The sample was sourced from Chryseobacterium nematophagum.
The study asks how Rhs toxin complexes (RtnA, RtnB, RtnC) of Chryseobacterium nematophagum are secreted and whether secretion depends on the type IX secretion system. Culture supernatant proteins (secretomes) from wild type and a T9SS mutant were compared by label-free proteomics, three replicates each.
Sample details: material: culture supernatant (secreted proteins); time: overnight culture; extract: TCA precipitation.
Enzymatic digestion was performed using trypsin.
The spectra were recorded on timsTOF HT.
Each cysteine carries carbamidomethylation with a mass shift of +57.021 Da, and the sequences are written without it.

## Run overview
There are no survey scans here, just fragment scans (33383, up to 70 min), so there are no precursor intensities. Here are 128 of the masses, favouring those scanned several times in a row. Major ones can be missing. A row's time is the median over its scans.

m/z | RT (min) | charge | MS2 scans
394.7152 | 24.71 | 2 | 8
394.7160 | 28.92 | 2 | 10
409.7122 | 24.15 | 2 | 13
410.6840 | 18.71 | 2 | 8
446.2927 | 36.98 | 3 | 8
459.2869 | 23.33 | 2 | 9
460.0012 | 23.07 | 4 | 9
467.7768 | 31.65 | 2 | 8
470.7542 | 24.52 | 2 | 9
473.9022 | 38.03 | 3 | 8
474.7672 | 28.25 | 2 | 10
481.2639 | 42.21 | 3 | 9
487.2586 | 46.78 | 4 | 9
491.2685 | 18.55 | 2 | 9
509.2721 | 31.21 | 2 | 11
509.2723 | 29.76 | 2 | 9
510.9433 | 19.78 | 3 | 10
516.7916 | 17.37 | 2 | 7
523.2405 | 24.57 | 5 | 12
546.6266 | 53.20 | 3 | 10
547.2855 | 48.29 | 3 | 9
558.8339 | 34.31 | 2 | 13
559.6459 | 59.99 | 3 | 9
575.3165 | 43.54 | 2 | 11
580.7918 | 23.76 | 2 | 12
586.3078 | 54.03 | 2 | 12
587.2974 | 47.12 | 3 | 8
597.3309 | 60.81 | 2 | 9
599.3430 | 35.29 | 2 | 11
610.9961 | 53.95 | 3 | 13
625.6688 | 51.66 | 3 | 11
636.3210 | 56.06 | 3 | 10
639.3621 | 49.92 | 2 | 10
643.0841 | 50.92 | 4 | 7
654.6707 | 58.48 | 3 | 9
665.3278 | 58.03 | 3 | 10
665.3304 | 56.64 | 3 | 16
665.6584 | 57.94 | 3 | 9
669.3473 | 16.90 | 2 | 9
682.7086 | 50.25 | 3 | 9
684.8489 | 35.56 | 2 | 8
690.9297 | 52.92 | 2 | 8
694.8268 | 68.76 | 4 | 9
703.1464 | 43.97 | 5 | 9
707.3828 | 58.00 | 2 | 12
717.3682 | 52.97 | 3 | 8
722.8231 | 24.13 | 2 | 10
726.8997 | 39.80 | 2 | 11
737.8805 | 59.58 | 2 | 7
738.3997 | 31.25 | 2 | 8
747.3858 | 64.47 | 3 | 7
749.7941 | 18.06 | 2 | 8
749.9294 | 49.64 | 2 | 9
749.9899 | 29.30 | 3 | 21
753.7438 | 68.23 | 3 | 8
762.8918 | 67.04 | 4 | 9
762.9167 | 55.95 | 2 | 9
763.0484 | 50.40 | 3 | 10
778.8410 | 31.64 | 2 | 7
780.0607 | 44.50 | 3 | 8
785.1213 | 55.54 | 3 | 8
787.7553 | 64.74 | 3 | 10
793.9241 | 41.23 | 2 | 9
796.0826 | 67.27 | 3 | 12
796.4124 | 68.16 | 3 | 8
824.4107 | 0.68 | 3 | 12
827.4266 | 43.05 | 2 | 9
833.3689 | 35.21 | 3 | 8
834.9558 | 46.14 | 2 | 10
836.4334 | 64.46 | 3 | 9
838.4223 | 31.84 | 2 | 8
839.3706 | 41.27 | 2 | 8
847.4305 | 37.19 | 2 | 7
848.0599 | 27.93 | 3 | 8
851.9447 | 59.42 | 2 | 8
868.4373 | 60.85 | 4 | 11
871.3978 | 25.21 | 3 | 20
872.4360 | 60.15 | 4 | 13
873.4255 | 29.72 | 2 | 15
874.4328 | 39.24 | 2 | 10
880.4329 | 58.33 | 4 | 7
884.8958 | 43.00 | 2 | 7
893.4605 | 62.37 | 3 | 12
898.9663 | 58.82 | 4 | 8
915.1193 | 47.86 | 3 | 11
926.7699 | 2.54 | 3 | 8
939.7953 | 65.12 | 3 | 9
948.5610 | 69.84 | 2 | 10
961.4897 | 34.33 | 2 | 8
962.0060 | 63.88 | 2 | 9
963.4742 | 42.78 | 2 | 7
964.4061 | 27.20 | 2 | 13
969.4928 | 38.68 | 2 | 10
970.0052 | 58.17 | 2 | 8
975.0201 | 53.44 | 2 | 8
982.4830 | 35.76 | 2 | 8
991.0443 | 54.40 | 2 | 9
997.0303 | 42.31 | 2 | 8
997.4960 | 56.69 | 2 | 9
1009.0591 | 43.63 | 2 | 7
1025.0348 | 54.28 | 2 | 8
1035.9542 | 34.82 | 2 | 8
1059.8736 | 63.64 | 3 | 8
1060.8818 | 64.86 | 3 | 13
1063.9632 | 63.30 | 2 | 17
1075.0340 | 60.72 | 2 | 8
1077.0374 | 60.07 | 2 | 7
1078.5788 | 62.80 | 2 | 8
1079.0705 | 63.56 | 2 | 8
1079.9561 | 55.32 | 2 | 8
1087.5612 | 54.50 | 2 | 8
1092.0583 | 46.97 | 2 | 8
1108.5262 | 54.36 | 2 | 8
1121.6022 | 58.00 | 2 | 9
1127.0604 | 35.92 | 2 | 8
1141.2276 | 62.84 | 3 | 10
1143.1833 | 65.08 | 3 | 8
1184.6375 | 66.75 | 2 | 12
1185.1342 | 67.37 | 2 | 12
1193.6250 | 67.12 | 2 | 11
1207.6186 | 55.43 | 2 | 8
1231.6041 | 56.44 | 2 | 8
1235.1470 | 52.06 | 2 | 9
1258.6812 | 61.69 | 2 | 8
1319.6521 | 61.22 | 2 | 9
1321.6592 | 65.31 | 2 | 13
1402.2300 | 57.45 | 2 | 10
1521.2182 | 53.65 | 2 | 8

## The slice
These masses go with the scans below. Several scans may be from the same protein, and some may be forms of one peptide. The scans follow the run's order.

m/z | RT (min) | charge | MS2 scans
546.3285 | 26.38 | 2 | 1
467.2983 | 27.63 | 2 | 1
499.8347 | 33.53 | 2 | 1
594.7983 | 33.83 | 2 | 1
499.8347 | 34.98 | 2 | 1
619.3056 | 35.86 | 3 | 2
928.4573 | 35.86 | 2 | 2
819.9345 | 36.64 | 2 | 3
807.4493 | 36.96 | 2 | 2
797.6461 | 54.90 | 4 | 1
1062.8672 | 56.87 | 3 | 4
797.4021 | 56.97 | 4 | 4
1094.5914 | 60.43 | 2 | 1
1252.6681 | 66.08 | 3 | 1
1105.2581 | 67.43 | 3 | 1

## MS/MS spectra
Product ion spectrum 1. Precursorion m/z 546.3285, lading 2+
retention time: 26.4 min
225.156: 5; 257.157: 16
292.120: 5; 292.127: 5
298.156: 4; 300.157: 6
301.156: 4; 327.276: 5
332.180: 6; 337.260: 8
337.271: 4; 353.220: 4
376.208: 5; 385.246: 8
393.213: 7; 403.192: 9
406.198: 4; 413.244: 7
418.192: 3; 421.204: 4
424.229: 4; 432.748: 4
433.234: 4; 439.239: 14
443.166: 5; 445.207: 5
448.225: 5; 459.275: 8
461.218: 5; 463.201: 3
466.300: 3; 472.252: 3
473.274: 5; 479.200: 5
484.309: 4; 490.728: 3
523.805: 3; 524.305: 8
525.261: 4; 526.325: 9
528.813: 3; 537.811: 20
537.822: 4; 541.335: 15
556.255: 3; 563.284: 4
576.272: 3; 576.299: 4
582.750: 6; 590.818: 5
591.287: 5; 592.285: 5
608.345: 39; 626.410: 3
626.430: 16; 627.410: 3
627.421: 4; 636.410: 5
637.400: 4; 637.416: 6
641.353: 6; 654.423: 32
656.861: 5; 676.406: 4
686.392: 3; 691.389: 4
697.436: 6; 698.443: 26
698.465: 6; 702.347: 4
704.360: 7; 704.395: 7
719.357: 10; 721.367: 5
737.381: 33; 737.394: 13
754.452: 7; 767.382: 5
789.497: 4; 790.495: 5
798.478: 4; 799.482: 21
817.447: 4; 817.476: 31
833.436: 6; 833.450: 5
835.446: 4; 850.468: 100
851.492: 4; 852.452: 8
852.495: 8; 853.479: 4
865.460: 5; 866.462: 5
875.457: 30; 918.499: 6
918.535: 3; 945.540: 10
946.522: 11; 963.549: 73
Ranking:
- KLIEGIYQK: 99%
From: Orotate phosphoribosyltransferase (pyrE, A0A3M7L7F2)
Peak annotations: 225.156 (b2-NH3) | 292.127 (internal YQ) | 300.157 (internal IEG) | 327.276 (a3) | 337.260 (b3-H2O) | 421.204 (y3-NH3) | 466.300 (b4-H2O) | 473.274 (b8(2+)) | 484.309 (b4) | 524.305 (b5-NH3) | 537.811 (parent-NH3(2+)) | 541.335 (b5) | 608.345 (y5) | 636.410 (b6-H2O) | 637.400 (b6-NH3) | 654.423 (b6) | 737.381 (y6) | 817.476 (b7) | 833.436 (y7-NH3) | 850.468 (y7) | 945.540 (b8) | 946.522 (y8-NH3) | 963.549 (y8)

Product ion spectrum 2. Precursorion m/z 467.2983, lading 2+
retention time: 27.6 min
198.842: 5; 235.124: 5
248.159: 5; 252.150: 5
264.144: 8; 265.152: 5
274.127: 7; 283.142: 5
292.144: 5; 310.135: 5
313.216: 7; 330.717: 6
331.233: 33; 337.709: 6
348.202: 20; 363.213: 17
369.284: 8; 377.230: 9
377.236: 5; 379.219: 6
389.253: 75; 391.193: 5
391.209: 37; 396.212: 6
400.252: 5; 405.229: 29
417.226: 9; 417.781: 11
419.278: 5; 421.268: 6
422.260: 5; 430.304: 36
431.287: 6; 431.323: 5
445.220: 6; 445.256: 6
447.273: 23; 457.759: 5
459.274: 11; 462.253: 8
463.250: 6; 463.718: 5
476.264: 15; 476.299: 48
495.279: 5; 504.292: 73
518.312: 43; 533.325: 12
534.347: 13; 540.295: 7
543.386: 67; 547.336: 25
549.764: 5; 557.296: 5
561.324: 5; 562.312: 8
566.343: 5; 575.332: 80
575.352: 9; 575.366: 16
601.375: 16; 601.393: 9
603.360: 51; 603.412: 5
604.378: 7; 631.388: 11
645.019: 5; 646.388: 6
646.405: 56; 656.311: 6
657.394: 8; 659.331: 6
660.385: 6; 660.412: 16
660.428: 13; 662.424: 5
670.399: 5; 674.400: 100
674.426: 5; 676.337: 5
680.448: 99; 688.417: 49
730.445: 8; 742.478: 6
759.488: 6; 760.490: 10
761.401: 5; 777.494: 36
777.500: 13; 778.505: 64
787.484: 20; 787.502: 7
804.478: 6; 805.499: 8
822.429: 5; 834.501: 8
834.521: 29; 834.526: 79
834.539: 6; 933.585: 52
Ranking:
- VGPHIVALK: 99%
From: Orotate phosphoribosyltransferase (pyrE, A0A3M7L7F2)
Peak annotations: 331.233 (y3) | 337.709 (b7(2+)) | 348.202 (internal PHI) | 363.213 (a4) | 389.253 (y7(2+)) | 391.209 (b4) | 430.304 (y4) | 447.273 (internal PHIV) | 476.299 (a5) | 504.292 (b5) | 518.312 (internal PHIVA) | 543.386 (y5) | 575.366 (a6) | 603.360 (b6) | 646.405 (a7) | 674.400 (b7) | 680.448 (y6) | 759.488 (a8) | 777.500 (y7) | 787.484 (b8) | 834.521 (y8) | 933.585 (parent)

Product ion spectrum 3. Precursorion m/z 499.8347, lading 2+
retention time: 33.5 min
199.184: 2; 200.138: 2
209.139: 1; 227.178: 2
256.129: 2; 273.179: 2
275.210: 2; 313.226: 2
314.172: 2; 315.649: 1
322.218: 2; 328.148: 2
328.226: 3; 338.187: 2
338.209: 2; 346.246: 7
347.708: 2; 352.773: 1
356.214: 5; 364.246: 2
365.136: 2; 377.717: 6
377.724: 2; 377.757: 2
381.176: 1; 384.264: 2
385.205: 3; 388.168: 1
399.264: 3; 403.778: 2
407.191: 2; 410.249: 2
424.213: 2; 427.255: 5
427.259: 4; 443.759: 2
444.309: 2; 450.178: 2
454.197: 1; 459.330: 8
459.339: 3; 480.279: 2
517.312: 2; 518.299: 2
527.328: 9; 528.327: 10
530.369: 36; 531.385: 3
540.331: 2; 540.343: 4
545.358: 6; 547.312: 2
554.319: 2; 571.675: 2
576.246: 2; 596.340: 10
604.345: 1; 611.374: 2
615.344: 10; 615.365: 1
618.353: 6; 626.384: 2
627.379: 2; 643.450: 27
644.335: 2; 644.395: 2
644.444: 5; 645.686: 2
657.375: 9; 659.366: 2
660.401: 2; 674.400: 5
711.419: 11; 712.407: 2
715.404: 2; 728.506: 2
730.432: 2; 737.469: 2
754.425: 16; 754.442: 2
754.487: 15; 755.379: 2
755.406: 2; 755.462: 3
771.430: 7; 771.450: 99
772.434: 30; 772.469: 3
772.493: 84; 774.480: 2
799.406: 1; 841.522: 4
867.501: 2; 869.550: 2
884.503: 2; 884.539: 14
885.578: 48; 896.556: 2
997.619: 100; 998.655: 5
Ranking:
- LLEIALAKK: 99%
From: Orotate phosphoribosyltransferase (pyrE, A0A3M7L7F2)
Peak annotations: 199.184 (a2) | 227.178 (b2) | 275.210 (y2) | 313.226 (internal LAK) | 314.172 (internal EIA) | 328.226 (a3) | 338.209 (b3-H2O) | 346.246 (y3) | 356.214 (b3) | 384.264 (internal ALAK) | 427.255 (internal LEIA) | 459.330 (y4) | 530.369 (y5) | 540.343 (b5) | 643.450 (y6) | 754.487 (y7-H2O) | 755.462 (y7-NH3) | 772.493 (y7) | 885.578 (y8)

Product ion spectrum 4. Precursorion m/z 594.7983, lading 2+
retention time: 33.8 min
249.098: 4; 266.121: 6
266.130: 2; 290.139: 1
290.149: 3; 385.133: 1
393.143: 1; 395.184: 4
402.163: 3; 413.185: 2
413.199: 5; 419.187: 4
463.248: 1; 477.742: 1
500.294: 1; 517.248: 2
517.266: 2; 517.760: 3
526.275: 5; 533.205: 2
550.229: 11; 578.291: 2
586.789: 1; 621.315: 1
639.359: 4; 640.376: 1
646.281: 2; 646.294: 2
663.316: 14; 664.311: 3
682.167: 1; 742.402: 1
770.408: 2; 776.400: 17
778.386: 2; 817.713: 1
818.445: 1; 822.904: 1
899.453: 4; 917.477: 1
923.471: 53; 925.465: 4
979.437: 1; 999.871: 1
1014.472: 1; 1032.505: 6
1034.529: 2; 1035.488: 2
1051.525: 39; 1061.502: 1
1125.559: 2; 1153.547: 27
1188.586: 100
Ranking:
- HQFLLMEDR: 99%
From: Orotate phosphoribosyltransferase (pyrE, A0A3M7L7F2)
Peak annotations: 249.098 (b2-NH3) | 266.121 (b2) | 290.149 (y2) | 395.184 (b3-H2O) | 402.163 (y3-NH3) | 413.199 (b3) | 419.187 (y3) | 517.266 (y8-H2O(2+)) | 517.760 (y8-NH3(2+)) | 526.275 (b4) | 533.205 (y4-NH3) | 550.229 (y4) | 639.359 (b5) | 646.281 (y5-NH3) | 663.316 (y5) | 770.408 (b6) | 776.400 (y6) | 899.453 (b7) | 923.471 (y7) | 1014.472 (b8) | 1051.525 (y8) | 1188.586 (parent)

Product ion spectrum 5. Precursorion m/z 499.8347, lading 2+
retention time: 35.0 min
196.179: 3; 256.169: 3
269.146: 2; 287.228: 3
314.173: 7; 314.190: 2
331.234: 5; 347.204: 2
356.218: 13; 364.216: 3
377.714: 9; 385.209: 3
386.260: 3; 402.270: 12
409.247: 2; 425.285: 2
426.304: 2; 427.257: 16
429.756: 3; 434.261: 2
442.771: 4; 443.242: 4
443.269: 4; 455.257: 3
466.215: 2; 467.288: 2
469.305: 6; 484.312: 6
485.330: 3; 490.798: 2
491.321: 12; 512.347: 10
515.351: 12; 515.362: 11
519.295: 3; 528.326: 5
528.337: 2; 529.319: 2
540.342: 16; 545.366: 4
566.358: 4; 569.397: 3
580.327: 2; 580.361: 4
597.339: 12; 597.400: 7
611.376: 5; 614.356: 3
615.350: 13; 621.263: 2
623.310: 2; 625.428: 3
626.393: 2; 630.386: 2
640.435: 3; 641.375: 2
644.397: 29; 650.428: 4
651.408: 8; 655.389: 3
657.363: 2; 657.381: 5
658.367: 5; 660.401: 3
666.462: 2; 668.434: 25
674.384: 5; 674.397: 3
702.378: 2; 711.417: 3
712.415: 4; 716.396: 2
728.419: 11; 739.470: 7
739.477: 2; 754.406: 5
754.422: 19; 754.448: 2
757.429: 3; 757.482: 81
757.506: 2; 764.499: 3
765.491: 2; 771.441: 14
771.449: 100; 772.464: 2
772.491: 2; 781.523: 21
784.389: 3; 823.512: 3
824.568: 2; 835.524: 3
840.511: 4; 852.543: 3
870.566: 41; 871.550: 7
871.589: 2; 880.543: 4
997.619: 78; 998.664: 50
Ranking:
- KLLEIALAK: 99%
From: Orotate phosphoribosyltransferase (pyrE, A0A3M7L7F2)
Peak annotations: 314.173 (internal EIA) | 314.190 (y6-NH3(2+)) | 331.234 (y3) | 356.218 (internal LLE) | 402.270 (y4) | 427.257 (internal LEIA) | 467.288 (b4-NH3) | 469.305 (internal LLEI) | 484.312 (b4) | 491.321 (parent-NH3(2+)) | 515.351 (y5) | 597.400 (b5) | 626.393 (y6-H2O) | 640.435 (a6) | 644.397 (y6) | 650.428 (b6-H2O) | 651.408 (b6-NH3) | 668.434 (b6) | 739.470 (y7-H2O) | 757.482 (y7) | 764.499 (b7-NH3) | 781.523 (b7) | 835.524 (b8-NH3) | 852.543 (b8) | 870.566 (y8) | 998.664 (parent)

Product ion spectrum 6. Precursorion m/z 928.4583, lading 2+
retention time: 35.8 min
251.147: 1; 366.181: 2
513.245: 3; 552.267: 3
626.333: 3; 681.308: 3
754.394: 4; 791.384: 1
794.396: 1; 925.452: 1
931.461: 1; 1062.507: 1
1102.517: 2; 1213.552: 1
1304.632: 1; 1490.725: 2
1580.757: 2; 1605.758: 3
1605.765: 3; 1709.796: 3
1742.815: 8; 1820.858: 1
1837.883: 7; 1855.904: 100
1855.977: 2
Ranking:
- IHDFLQGNHIEFEEK: 99%
From: Orotate phosphoribosyltransferase (pyrE, A0A3M7L7F2)
Peak annotations: 251.147 (b2) | 366.181 (b3) | 513.245 (b4) | 552.267 (y4) | 626.333 (b5) | 681.308 (y5) | 754.394 (b6) | 794.396 (y6) | 925.452 (b8) | 931.461 (y7) | 1062.507 (b9) | 1102.517 (y9) | 1213.552 (y10-NH3) | 1304.632 (b11) | 1490.725 (y12) | 1580.757 (b13) | 1605.758 (y13) | 1709.796 (b14) | 1742.815 (y14) | 1855.904 (parent)

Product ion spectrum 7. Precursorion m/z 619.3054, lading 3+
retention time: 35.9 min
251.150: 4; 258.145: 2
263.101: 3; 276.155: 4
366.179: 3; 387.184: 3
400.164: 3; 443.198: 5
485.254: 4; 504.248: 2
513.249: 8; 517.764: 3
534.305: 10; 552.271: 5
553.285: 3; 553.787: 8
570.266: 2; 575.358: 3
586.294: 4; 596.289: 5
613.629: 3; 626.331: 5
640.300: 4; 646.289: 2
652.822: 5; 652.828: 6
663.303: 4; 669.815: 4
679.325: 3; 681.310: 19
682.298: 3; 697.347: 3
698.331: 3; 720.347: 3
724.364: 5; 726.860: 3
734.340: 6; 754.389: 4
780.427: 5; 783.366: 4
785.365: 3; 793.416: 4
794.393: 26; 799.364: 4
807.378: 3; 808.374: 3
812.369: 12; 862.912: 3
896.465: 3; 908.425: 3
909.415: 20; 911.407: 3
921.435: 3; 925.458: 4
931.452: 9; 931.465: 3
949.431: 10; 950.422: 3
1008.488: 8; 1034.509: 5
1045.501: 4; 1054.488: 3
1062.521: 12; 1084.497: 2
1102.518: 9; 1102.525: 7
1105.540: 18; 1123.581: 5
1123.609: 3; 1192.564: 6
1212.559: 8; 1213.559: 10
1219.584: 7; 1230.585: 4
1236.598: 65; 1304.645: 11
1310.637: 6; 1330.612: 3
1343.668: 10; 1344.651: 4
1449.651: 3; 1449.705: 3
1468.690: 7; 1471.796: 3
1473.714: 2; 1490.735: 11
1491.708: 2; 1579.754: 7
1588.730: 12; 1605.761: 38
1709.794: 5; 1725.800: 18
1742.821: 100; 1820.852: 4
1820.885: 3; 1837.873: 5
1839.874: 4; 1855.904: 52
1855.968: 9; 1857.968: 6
Same neutral mass as scan 6, at another charge and at about the same time. The peaks in common include that scan's y4, y5, y6, y7, y9, y12, y13 and y14.
Ranking:
- IHDFLQGNHIEFEEK: 99%
From: Orotate phosphoribosyltransferase (pyrE, A0A3M7L7F2)
Peak annotations: 251.150 (b2) | 258.145 (y2-H2O) | 263.101 (internal DF) | 276.155 (y2) | 366.179 (b3) | 387.184 (y3-H2O) | 400.164 (internal HDF) | 485.254 (a4) | 504.248 (internal DFLQ) | 513.249 (b4) | 552.271 (y4) | 613.629 (parent-NH3(3+)) | 626.331 (b5) | 652.822 (b11(2+)) | 663.303 (y5-H2O) | 681.310 (y5) | 754.389 (b6) | 794.393 (y6) | 862.912 (y14-H2O(2+)) | 908.425 (b8-NH3) | 925.458 (b8) | 931.452 (y7) | 1045.501 (y8) | 1062.521 (b9) | 1084.497 (y9-H2O) | 1102.518 (y9) | 1212.559 (y10-H2O) | 1213.559 (y10-NH3) | 1230.585 (y10) | 1304.645 (b11) | 1343.668 (y11) | 1473.714 (y12-NH3) | 1490.735 (y12) | 1588.730 (y13-NH3) | 1605.761 (y13) | 1709.794 (b14) | 1725.800 (y14-NH3) | 1742.821 (y14) | 1855.904 (parent)

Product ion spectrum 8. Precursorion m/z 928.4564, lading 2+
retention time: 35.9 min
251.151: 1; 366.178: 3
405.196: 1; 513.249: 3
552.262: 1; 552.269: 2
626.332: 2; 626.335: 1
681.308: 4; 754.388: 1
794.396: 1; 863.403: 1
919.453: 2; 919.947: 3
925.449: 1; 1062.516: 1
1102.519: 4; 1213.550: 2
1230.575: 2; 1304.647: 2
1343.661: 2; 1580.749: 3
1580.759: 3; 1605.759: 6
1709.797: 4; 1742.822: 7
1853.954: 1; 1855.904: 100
The same precursor as scan 6 and at about the same time. Shared peaks include scan 6's b13, b14, y4, y5, y6, y9, y13 and y14.
Ranking:
- IHDFLQGNHIEFEEK: 99%
From: Orotate phosphoribosyltransferase (pyrE, A0A3M7L7F2)
Peak annotations: 251.151 (b2) | 366.178 (b3) | 405.196 (y3) | 513.249 (b4) | 552.269 (y4) | 626.332 (b5) | 681.308 (y5) | 754.388 (b6) | 794.396 (y6) | 863.403 (y14-NH3(2+)) | 919.453 (parent-H2O(2+)) | 919.947 (parent-NH3(2+)) | 925.449 (b8) | 1062.516 (b9) | 1102.519 (y9) | 1213.550 (y10-NH3) | 1230.575 (y10) | 1304.647 (b11) | 1343.661 (y11) | 1580.749 (b13) | 1605.759 (y13) | 1709.797 (b14) | 1742.822 (y14) | 1855.904 (parent)

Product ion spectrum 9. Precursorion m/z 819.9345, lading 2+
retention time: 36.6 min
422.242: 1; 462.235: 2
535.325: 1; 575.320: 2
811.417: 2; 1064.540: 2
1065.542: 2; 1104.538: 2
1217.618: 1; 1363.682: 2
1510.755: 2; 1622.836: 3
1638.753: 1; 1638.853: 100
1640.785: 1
Ranking:
- KFADIGNTQELQFK: 90%
From: Orotate phosphoribosyltransferase (pyrE, A0A3M7L7F2)
Peak annotations: 422.242 (y3) | 462.235 (b4) | 535.325 (y4) | 575.320 (b5) | 811.417 (parent-NH3(2+)) | 1064.540 (y9) | 1065.542 (y9 M+1) | 1104.538 (b10) | 1217.618 (b11) | 1363.682 (y12) | 1510.755 (y13) | 1638.853 (parent)

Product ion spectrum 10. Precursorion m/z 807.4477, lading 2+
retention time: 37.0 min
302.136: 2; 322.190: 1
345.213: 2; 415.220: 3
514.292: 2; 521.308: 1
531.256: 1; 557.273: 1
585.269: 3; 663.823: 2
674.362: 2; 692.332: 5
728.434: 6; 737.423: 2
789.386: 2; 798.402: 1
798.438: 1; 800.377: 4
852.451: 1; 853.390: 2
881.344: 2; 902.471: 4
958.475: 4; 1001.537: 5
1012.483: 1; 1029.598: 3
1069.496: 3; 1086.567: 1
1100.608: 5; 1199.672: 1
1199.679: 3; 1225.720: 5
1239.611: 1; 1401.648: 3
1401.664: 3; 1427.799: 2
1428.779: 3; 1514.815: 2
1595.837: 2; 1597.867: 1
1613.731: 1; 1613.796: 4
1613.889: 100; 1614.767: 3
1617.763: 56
Ranking:
- VSDIVVVLDREQGGK: 90%
From: Orotate phosphoribosyltransferase (pyrE, A0A3M7L7F2)
Peak annotations: 302.136 (b3) | 415.220 (b4) | 514.292 (b5) | 674.362 (y6) | 789.386 (y7) | 798.438 (parent-H2O(2+)) | 902.471 (y8) | 1001.537 (y9) | 1100.608 (y10) | 1199.672 (y11) | 1427.799 (y13) | 1514.815 (y14) | 1613.889 (parent)

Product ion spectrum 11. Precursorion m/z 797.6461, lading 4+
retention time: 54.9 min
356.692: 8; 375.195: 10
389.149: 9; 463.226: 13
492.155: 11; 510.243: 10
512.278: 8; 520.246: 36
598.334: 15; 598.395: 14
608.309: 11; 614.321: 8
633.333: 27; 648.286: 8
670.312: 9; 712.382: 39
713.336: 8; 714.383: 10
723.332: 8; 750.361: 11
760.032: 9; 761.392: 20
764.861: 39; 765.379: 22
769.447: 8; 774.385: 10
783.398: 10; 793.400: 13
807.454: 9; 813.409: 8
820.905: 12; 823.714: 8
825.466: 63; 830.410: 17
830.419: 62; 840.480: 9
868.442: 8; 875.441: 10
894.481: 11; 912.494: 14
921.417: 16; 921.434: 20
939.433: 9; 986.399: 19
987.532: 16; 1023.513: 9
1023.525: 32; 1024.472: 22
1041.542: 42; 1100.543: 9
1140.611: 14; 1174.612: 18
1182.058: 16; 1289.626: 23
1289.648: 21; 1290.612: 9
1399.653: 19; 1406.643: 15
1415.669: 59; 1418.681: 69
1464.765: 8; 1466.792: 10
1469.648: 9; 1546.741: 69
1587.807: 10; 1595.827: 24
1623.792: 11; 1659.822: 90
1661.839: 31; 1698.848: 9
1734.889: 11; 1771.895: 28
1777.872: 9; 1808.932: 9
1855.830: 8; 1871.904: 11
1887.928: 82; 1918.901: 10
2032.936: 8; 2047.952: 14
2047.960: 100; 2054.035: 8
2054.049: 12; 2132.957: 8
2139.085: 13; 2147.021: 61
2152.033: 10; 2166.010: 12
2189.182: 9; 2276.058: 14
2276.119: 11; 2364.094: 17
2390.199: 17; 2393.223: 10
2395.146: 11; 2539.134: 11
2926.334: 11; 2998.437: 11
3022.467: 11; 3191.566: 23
Ranking:
- VHTLFNISEVCDILQEN[+0.9840]GELTENEVKR: 98%
From: Orotate phosphoribosyltransferase (pyrE, A0A3M7L7F2)
Peak annotations: 356.692 (b6(2+)) | 389.149 (internal EVC) | 598.334 (b5) | 712.382 (b6) | 764.861 (y13-H2O(2+)) | 793.400 (parent-NH3(4+)) | 807.454 (b7-H2O) | 825.466 (b7) | 830.410 (y14(2+)) | 875.441 (y7) | 894.481 (b8-H2O) | 912.494 (b8) | 1023.525 (b9-H2O) | 1024.472 (y17(2+)) | 1041.542 (b9) | 1100.543 (y9-NH3) | 1140.611 (b10) | 1174.612 (y10) | 1182.058 (y20(2+)) | 1289.626 (y11) | 1415.669 (b12) | 1418.681 (y12) | 1546.741 (y13) | 1623.792 (b14-H2O) | 1659.822 (y14) | 1887.928 (y16) | 2047.960 (y17) | 2147.021 (y18) | 2276.058 (y19)

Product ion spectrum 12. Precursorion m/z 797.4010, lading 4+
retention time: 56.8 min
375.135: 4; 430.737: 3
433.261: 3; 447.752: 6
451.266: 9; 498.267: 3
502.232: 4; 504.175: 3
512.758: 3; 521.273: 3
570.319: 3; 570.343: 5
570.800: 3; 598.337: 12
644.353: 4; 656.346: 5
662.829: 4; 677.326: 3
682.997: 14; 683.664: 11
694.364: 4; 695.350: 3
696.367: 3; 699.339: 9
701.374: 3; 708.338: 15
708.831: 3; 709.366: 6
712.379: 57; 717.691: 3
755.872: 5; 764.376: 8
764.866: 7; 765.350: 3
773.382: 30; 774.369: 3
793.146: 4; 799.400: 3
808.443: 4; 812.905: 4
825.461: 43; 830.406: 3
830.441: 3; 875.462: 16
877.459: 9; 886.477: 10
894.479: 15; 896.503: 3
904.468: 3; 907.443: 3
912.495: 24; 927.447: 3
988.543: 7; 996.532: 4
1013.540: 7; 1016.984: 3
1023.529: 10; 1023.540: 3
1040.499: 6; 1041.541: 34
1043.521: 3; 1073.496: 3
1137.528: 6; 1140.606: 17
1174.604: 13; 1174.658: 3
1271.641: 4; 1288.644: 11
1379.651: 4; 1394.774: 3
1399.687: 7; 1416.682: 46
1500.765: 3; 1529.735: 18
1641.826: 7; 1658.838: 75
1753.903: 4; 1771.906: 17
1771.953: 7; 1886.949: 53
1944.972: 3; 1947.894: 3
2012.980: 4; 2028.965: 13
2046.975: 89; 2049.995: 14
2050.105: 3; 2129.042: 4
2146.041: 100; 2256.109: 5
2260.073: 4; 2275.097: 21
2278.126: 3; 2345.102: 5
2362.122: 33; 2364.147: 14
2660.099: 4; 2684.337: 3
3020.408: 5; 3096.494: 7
Relative to scan 11, this peptide measures about 0.98 Da lighter. Shared peaks include that scan's b5, b6, b7, b8, b9, b10 and y10. Shifted by that mass: scan 11's y11 to 1288.644, y14 to 1658.838, y16 to 1886.949, y17 to 2046.975, y18 to 2146.041.
Ranking:
- VHTLFNISEVCDILQENGELTENEVKR: 98%
From: Orotate phosphoribosyltransferase (pyrE, A0A3M7L7F2)
Peak annotations: 375.135 (internal VCD) | 433.261 (b4-H2O) | 447.752 (b8-H2O(2+)) | 451.266 (b4) | 502.232 (internal CDIL) | 504.175 (internal EVCD) | 512.758 (b9-NH3(2+)) | 521.273 (b9(2+)) | 570.343 (a5) | 570.800 (b10(2+)) | 598.337 (b5) | 682.997 (y17(3+)) | 694.364 (b6-H2O) | 695.350 (b6-NH3) | 699.339 (b12-H2O(2+)) | 708.338 (b12(2+)) | 712.379 (b6) | 755.872 (b13-H2O(2+)) | 764.376 (y13-H2O(2+)) | 764.866 (b13(2+)) | 773.382 (y13(2+)) | 793.146 (parent-NH3(4+)) | 808.443 (b7-NH3) | 812.905 (b14-NH3(2+)) | 825.461 (b7) | 875.462 (y7) | 877.459 (y15-H2O(2+)) | 886.477 (y15(2+)) | 894.479 (b8-H2O) | 912.495 (b8) | 988.543 (y8) | 1013.540 (a9) | 1023.529 (b9-H2O) | 1041.541 (b9) | 1140.606 (b10) | 1174.604 (y10) | 1271.641 (y11-NH3) | 1288.644 (y11) | 1399.687 (y12-H2O) | 1416.682 (y24-NH3(2+)) | 1641.826 (b14) | 1658.838 (y14) | 1753.903 (y15-H2O) | 1771.906 (y15) | 1886.949 (y16) | 2012.980 (b17) | 2028.965 (y17-H2O) | 2046.975 (y17) | 2129.042 (y18-NH3) | 2146.041 (y18) | 2275.097 (y19) | 2345.102 (y20-NH3) | 2362.122 (y20)

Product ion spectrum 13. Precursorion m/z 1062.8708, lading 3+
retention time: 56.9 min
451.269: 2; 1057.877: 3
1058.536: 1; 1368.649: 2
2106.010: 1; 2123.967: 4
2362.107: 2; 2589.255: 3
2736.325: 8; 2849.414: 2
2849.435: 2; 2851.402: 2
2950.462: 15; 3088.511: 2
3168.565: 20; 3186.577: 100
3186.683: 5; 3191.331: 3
Ranking:
- VHTLFNISEVCDILQENGELTENEVKR: 60%
From: Orotate phosphoribosyltransferase (pyrE, A0A3M7L7F2), if the peptide is right
Peak annotations: 451.269 (b4) | 2589.255 (y22) | 2736.325 (y23) | 2849.414 (y24) | 2950.462 (y25) | 3186.577 (parent)

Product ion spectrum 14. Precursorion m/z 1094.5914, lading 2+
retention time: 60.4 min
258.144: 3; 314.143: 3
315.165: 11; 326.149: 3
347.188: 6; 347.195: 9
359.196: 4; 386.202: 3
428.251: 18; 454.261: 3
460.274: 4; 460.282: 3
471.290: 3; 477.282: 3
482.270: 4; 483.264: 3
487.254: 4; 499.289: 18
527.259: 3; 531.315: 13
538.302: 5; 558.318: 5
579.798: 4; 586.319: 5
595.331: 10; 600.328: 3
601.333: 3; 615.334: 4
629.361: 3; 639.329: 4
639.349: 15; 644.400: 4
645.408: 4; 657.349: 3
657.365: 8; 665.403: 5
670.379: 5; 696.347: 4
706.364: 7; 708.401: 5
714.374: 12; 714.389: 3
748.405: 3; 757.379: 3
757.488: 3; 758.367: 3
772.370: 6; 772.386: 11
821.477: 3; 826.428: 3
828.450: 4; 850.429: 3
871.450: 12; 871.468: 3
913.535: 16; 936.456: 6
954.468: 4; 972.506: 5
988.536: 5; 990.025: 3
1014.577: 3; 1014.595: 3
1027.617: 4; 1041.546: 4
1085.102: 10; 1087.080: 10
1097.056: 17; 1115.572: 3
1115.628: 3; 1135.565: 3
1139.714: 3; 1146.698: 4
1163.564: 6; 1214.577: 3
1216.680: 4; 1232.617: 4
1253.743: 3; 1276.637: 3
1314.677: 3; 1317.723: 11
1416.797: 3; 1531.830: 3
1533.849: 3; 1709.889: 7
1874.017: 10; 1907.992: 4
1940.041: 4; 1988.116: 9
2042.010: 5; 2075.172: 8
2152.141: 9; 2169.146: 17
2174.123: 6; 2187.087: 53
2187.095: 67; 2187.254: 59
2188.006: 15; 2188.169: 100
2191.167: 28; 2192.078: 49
Ranking:
- SNLIASADVTTTQELLALAEK: 99%
From: Orotate phosphoribosyltransferase (pyrE, A0A3M7L7F2)
Peak annotations: 258.144 (y2-H2O) | 315.165 (b3) | 347.195 (y3) | 428.251 (b4) | 460.274 (y4) | 471.290 (a5) | 482.270 (b5-NH3) | 499.289 (b5) | 531.315 (y5) | 558.318 (y10(2+)) | 586.319 (b6) | 600.328 (y11-NH3(2+)) | 629.361 (a7) | 639.349 (b7-H2O) | 644.400 (y6) | 657.349 (b7) | 757.488 (y7) | 772.386 (b8) | 871.450 (b9) | 972.506 (b10) | 1014.577 (y9) | 1115.628 (y10) | 1216.680 (y11) | 1317.723 (y12) | 1416.797 (y13) | 1531.830 (y14) | 1874.017 (y18) | 2188.169 (parent)
Probably mixed in: LVMQYATENIIPVTLELGGK/2 at m/z 1095.11, with 706.364 (b6) | 913.535 (y9) | 936.456 (b8) | 1253.743 (y12)

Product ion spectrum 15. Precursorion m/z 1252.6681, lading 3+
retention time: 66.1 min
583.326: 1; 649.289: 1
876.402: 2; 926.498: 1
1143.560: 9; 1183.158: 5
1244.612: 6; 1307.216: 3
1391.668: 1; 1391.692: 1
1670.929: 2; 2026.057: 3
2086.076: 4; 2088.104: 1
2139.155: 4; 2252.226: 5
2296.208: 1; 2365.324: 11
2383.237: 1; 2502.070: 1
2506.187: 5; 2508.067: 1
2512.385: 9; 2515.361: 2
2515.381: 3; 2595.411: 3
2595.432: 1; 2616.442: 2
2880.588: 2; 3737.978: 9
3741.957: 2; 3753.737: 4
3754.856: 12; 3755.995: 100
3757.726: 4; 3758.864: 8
Ranking:
- IALSHPNVIGGVSQSPIPEEILLFTPGINLADSGDGK: 90%
From: Orotate phosphoribosyltransferase (pyrE, A0A3M7L7F2)
Peak annotations: 649.289 (y7) | 876.402 (y9) | 1143.560 (y12) | 1183.158 (b23(2+)) | 1244.612 (y13) | 1307.216 (b25(2+)) | 1391.692 (y14) | 1670.929 (b17) | 2026.057 (b20) | 2086.076 (y20) | 2139.155 (b21) | 2252.226 (b22) | 2296.208 (y22) | 2365.324 (b23) | 2383.237 (y23) | 2512.385 (b24) | 2595.411 (b25-H2O) | 2880.588 (b28) | 3755.995 (parent)

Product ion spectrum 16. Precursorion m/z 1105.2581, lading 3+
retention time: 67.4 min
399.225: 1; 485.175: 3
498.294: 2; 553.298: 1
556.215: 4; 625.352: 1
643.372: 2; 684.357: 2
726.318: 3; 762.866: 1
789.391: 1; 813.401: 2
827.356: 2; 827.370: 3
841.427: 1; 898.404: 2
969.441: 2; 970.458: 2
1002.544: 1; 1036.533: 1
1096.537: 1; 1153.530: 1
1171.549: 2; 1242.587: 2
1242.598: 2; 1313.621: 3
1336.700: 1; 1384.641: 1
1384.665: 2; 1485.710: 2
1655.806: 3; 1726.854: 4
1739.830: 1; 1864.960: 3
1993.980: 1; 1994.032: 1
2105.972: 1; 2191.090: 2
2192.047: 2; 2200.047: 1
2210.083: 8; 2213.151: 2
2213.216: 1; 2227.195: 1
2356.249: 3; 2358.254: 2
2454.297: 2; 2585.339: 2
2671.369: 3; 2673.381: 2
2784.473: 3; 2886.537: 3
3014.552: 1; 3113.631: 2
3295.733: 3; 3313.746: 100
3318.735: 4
Ranking:
- SLVETISEVEQEDIKVSDIVVVLDREQGGK: 60%
From: Orotate phosphoribosyltransferase (pyrE, A0A3M7L7F2), if the peptide is right
Peak annotations: 625.352 (b6-H2O) | 643.372 (b6) | 789.391 (y7) | 841.427 (b8-H2O) | 2227.195 (y20) | 2356.249 (y21) | 2671.369 (y24) | 2784.473 (y25) | 3014.552 (y27) | 3113.631 (y28) | 3313.746 (parent)

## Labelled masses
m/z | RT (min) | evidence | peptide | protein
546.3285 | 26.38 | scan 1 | KLIEGIYQK | pyrE
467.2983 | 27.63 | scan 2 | VGPHIVALK | pyrE
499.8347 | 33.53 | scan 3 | LLEIALAKK | pyrE
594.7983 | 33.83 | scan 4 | HQFLLMEDR | pyrE
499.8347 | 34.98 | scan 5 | KLLEIALAK | pyrE
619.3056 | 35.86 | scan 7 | IHDFLQGNHIEFEEK | pyrE
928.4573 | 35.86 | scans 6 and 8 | IHDFLQGNHIEFEEK | pyrE
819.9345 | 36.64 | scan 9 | KFADIGNTQELQFK | pyrE
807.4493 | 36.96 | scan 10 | VSDIVVVLDREQGGK | pyrE
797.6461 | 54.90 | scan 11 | VHTLFNISEVCDILQEN[+0.9840]GELTENEVKR | pyrE
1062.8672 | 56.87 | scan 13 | VHTLFNISEVCDILQENGELTENEVKR (uncertain) | pyrE, if the peptide is right
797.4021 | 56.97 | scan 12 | VHTLFNISEVCDILQENGELTENEVKR | pyrE
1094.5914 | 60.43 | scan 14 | SNLIASADVTTTQELLALAEK | pyrE
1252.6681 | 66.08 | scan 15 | IALSHPNVIGGVSQSPIPEEILLFTPGINLADSGDGK | pyrE
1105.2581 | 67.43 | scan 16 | SLVETISEVEQEDIKVSDIVVVLDREQGGK (uncertain) | pyrE, if the peptide is right

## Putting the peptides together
- Scans 1, 2, 3, 4, 5, 6, 7, 8, 9, 10, 11, 12, 14 and 15: 11 peptides of Orotate phosphoribosyltransferase (pyrE, A0A3M7L7F2). These scans cover residues 101-109, 140-154, 164-205, 224-263, 288-310 and 366-402 of its 459 residues. Scans 13 and 16 may belong here too.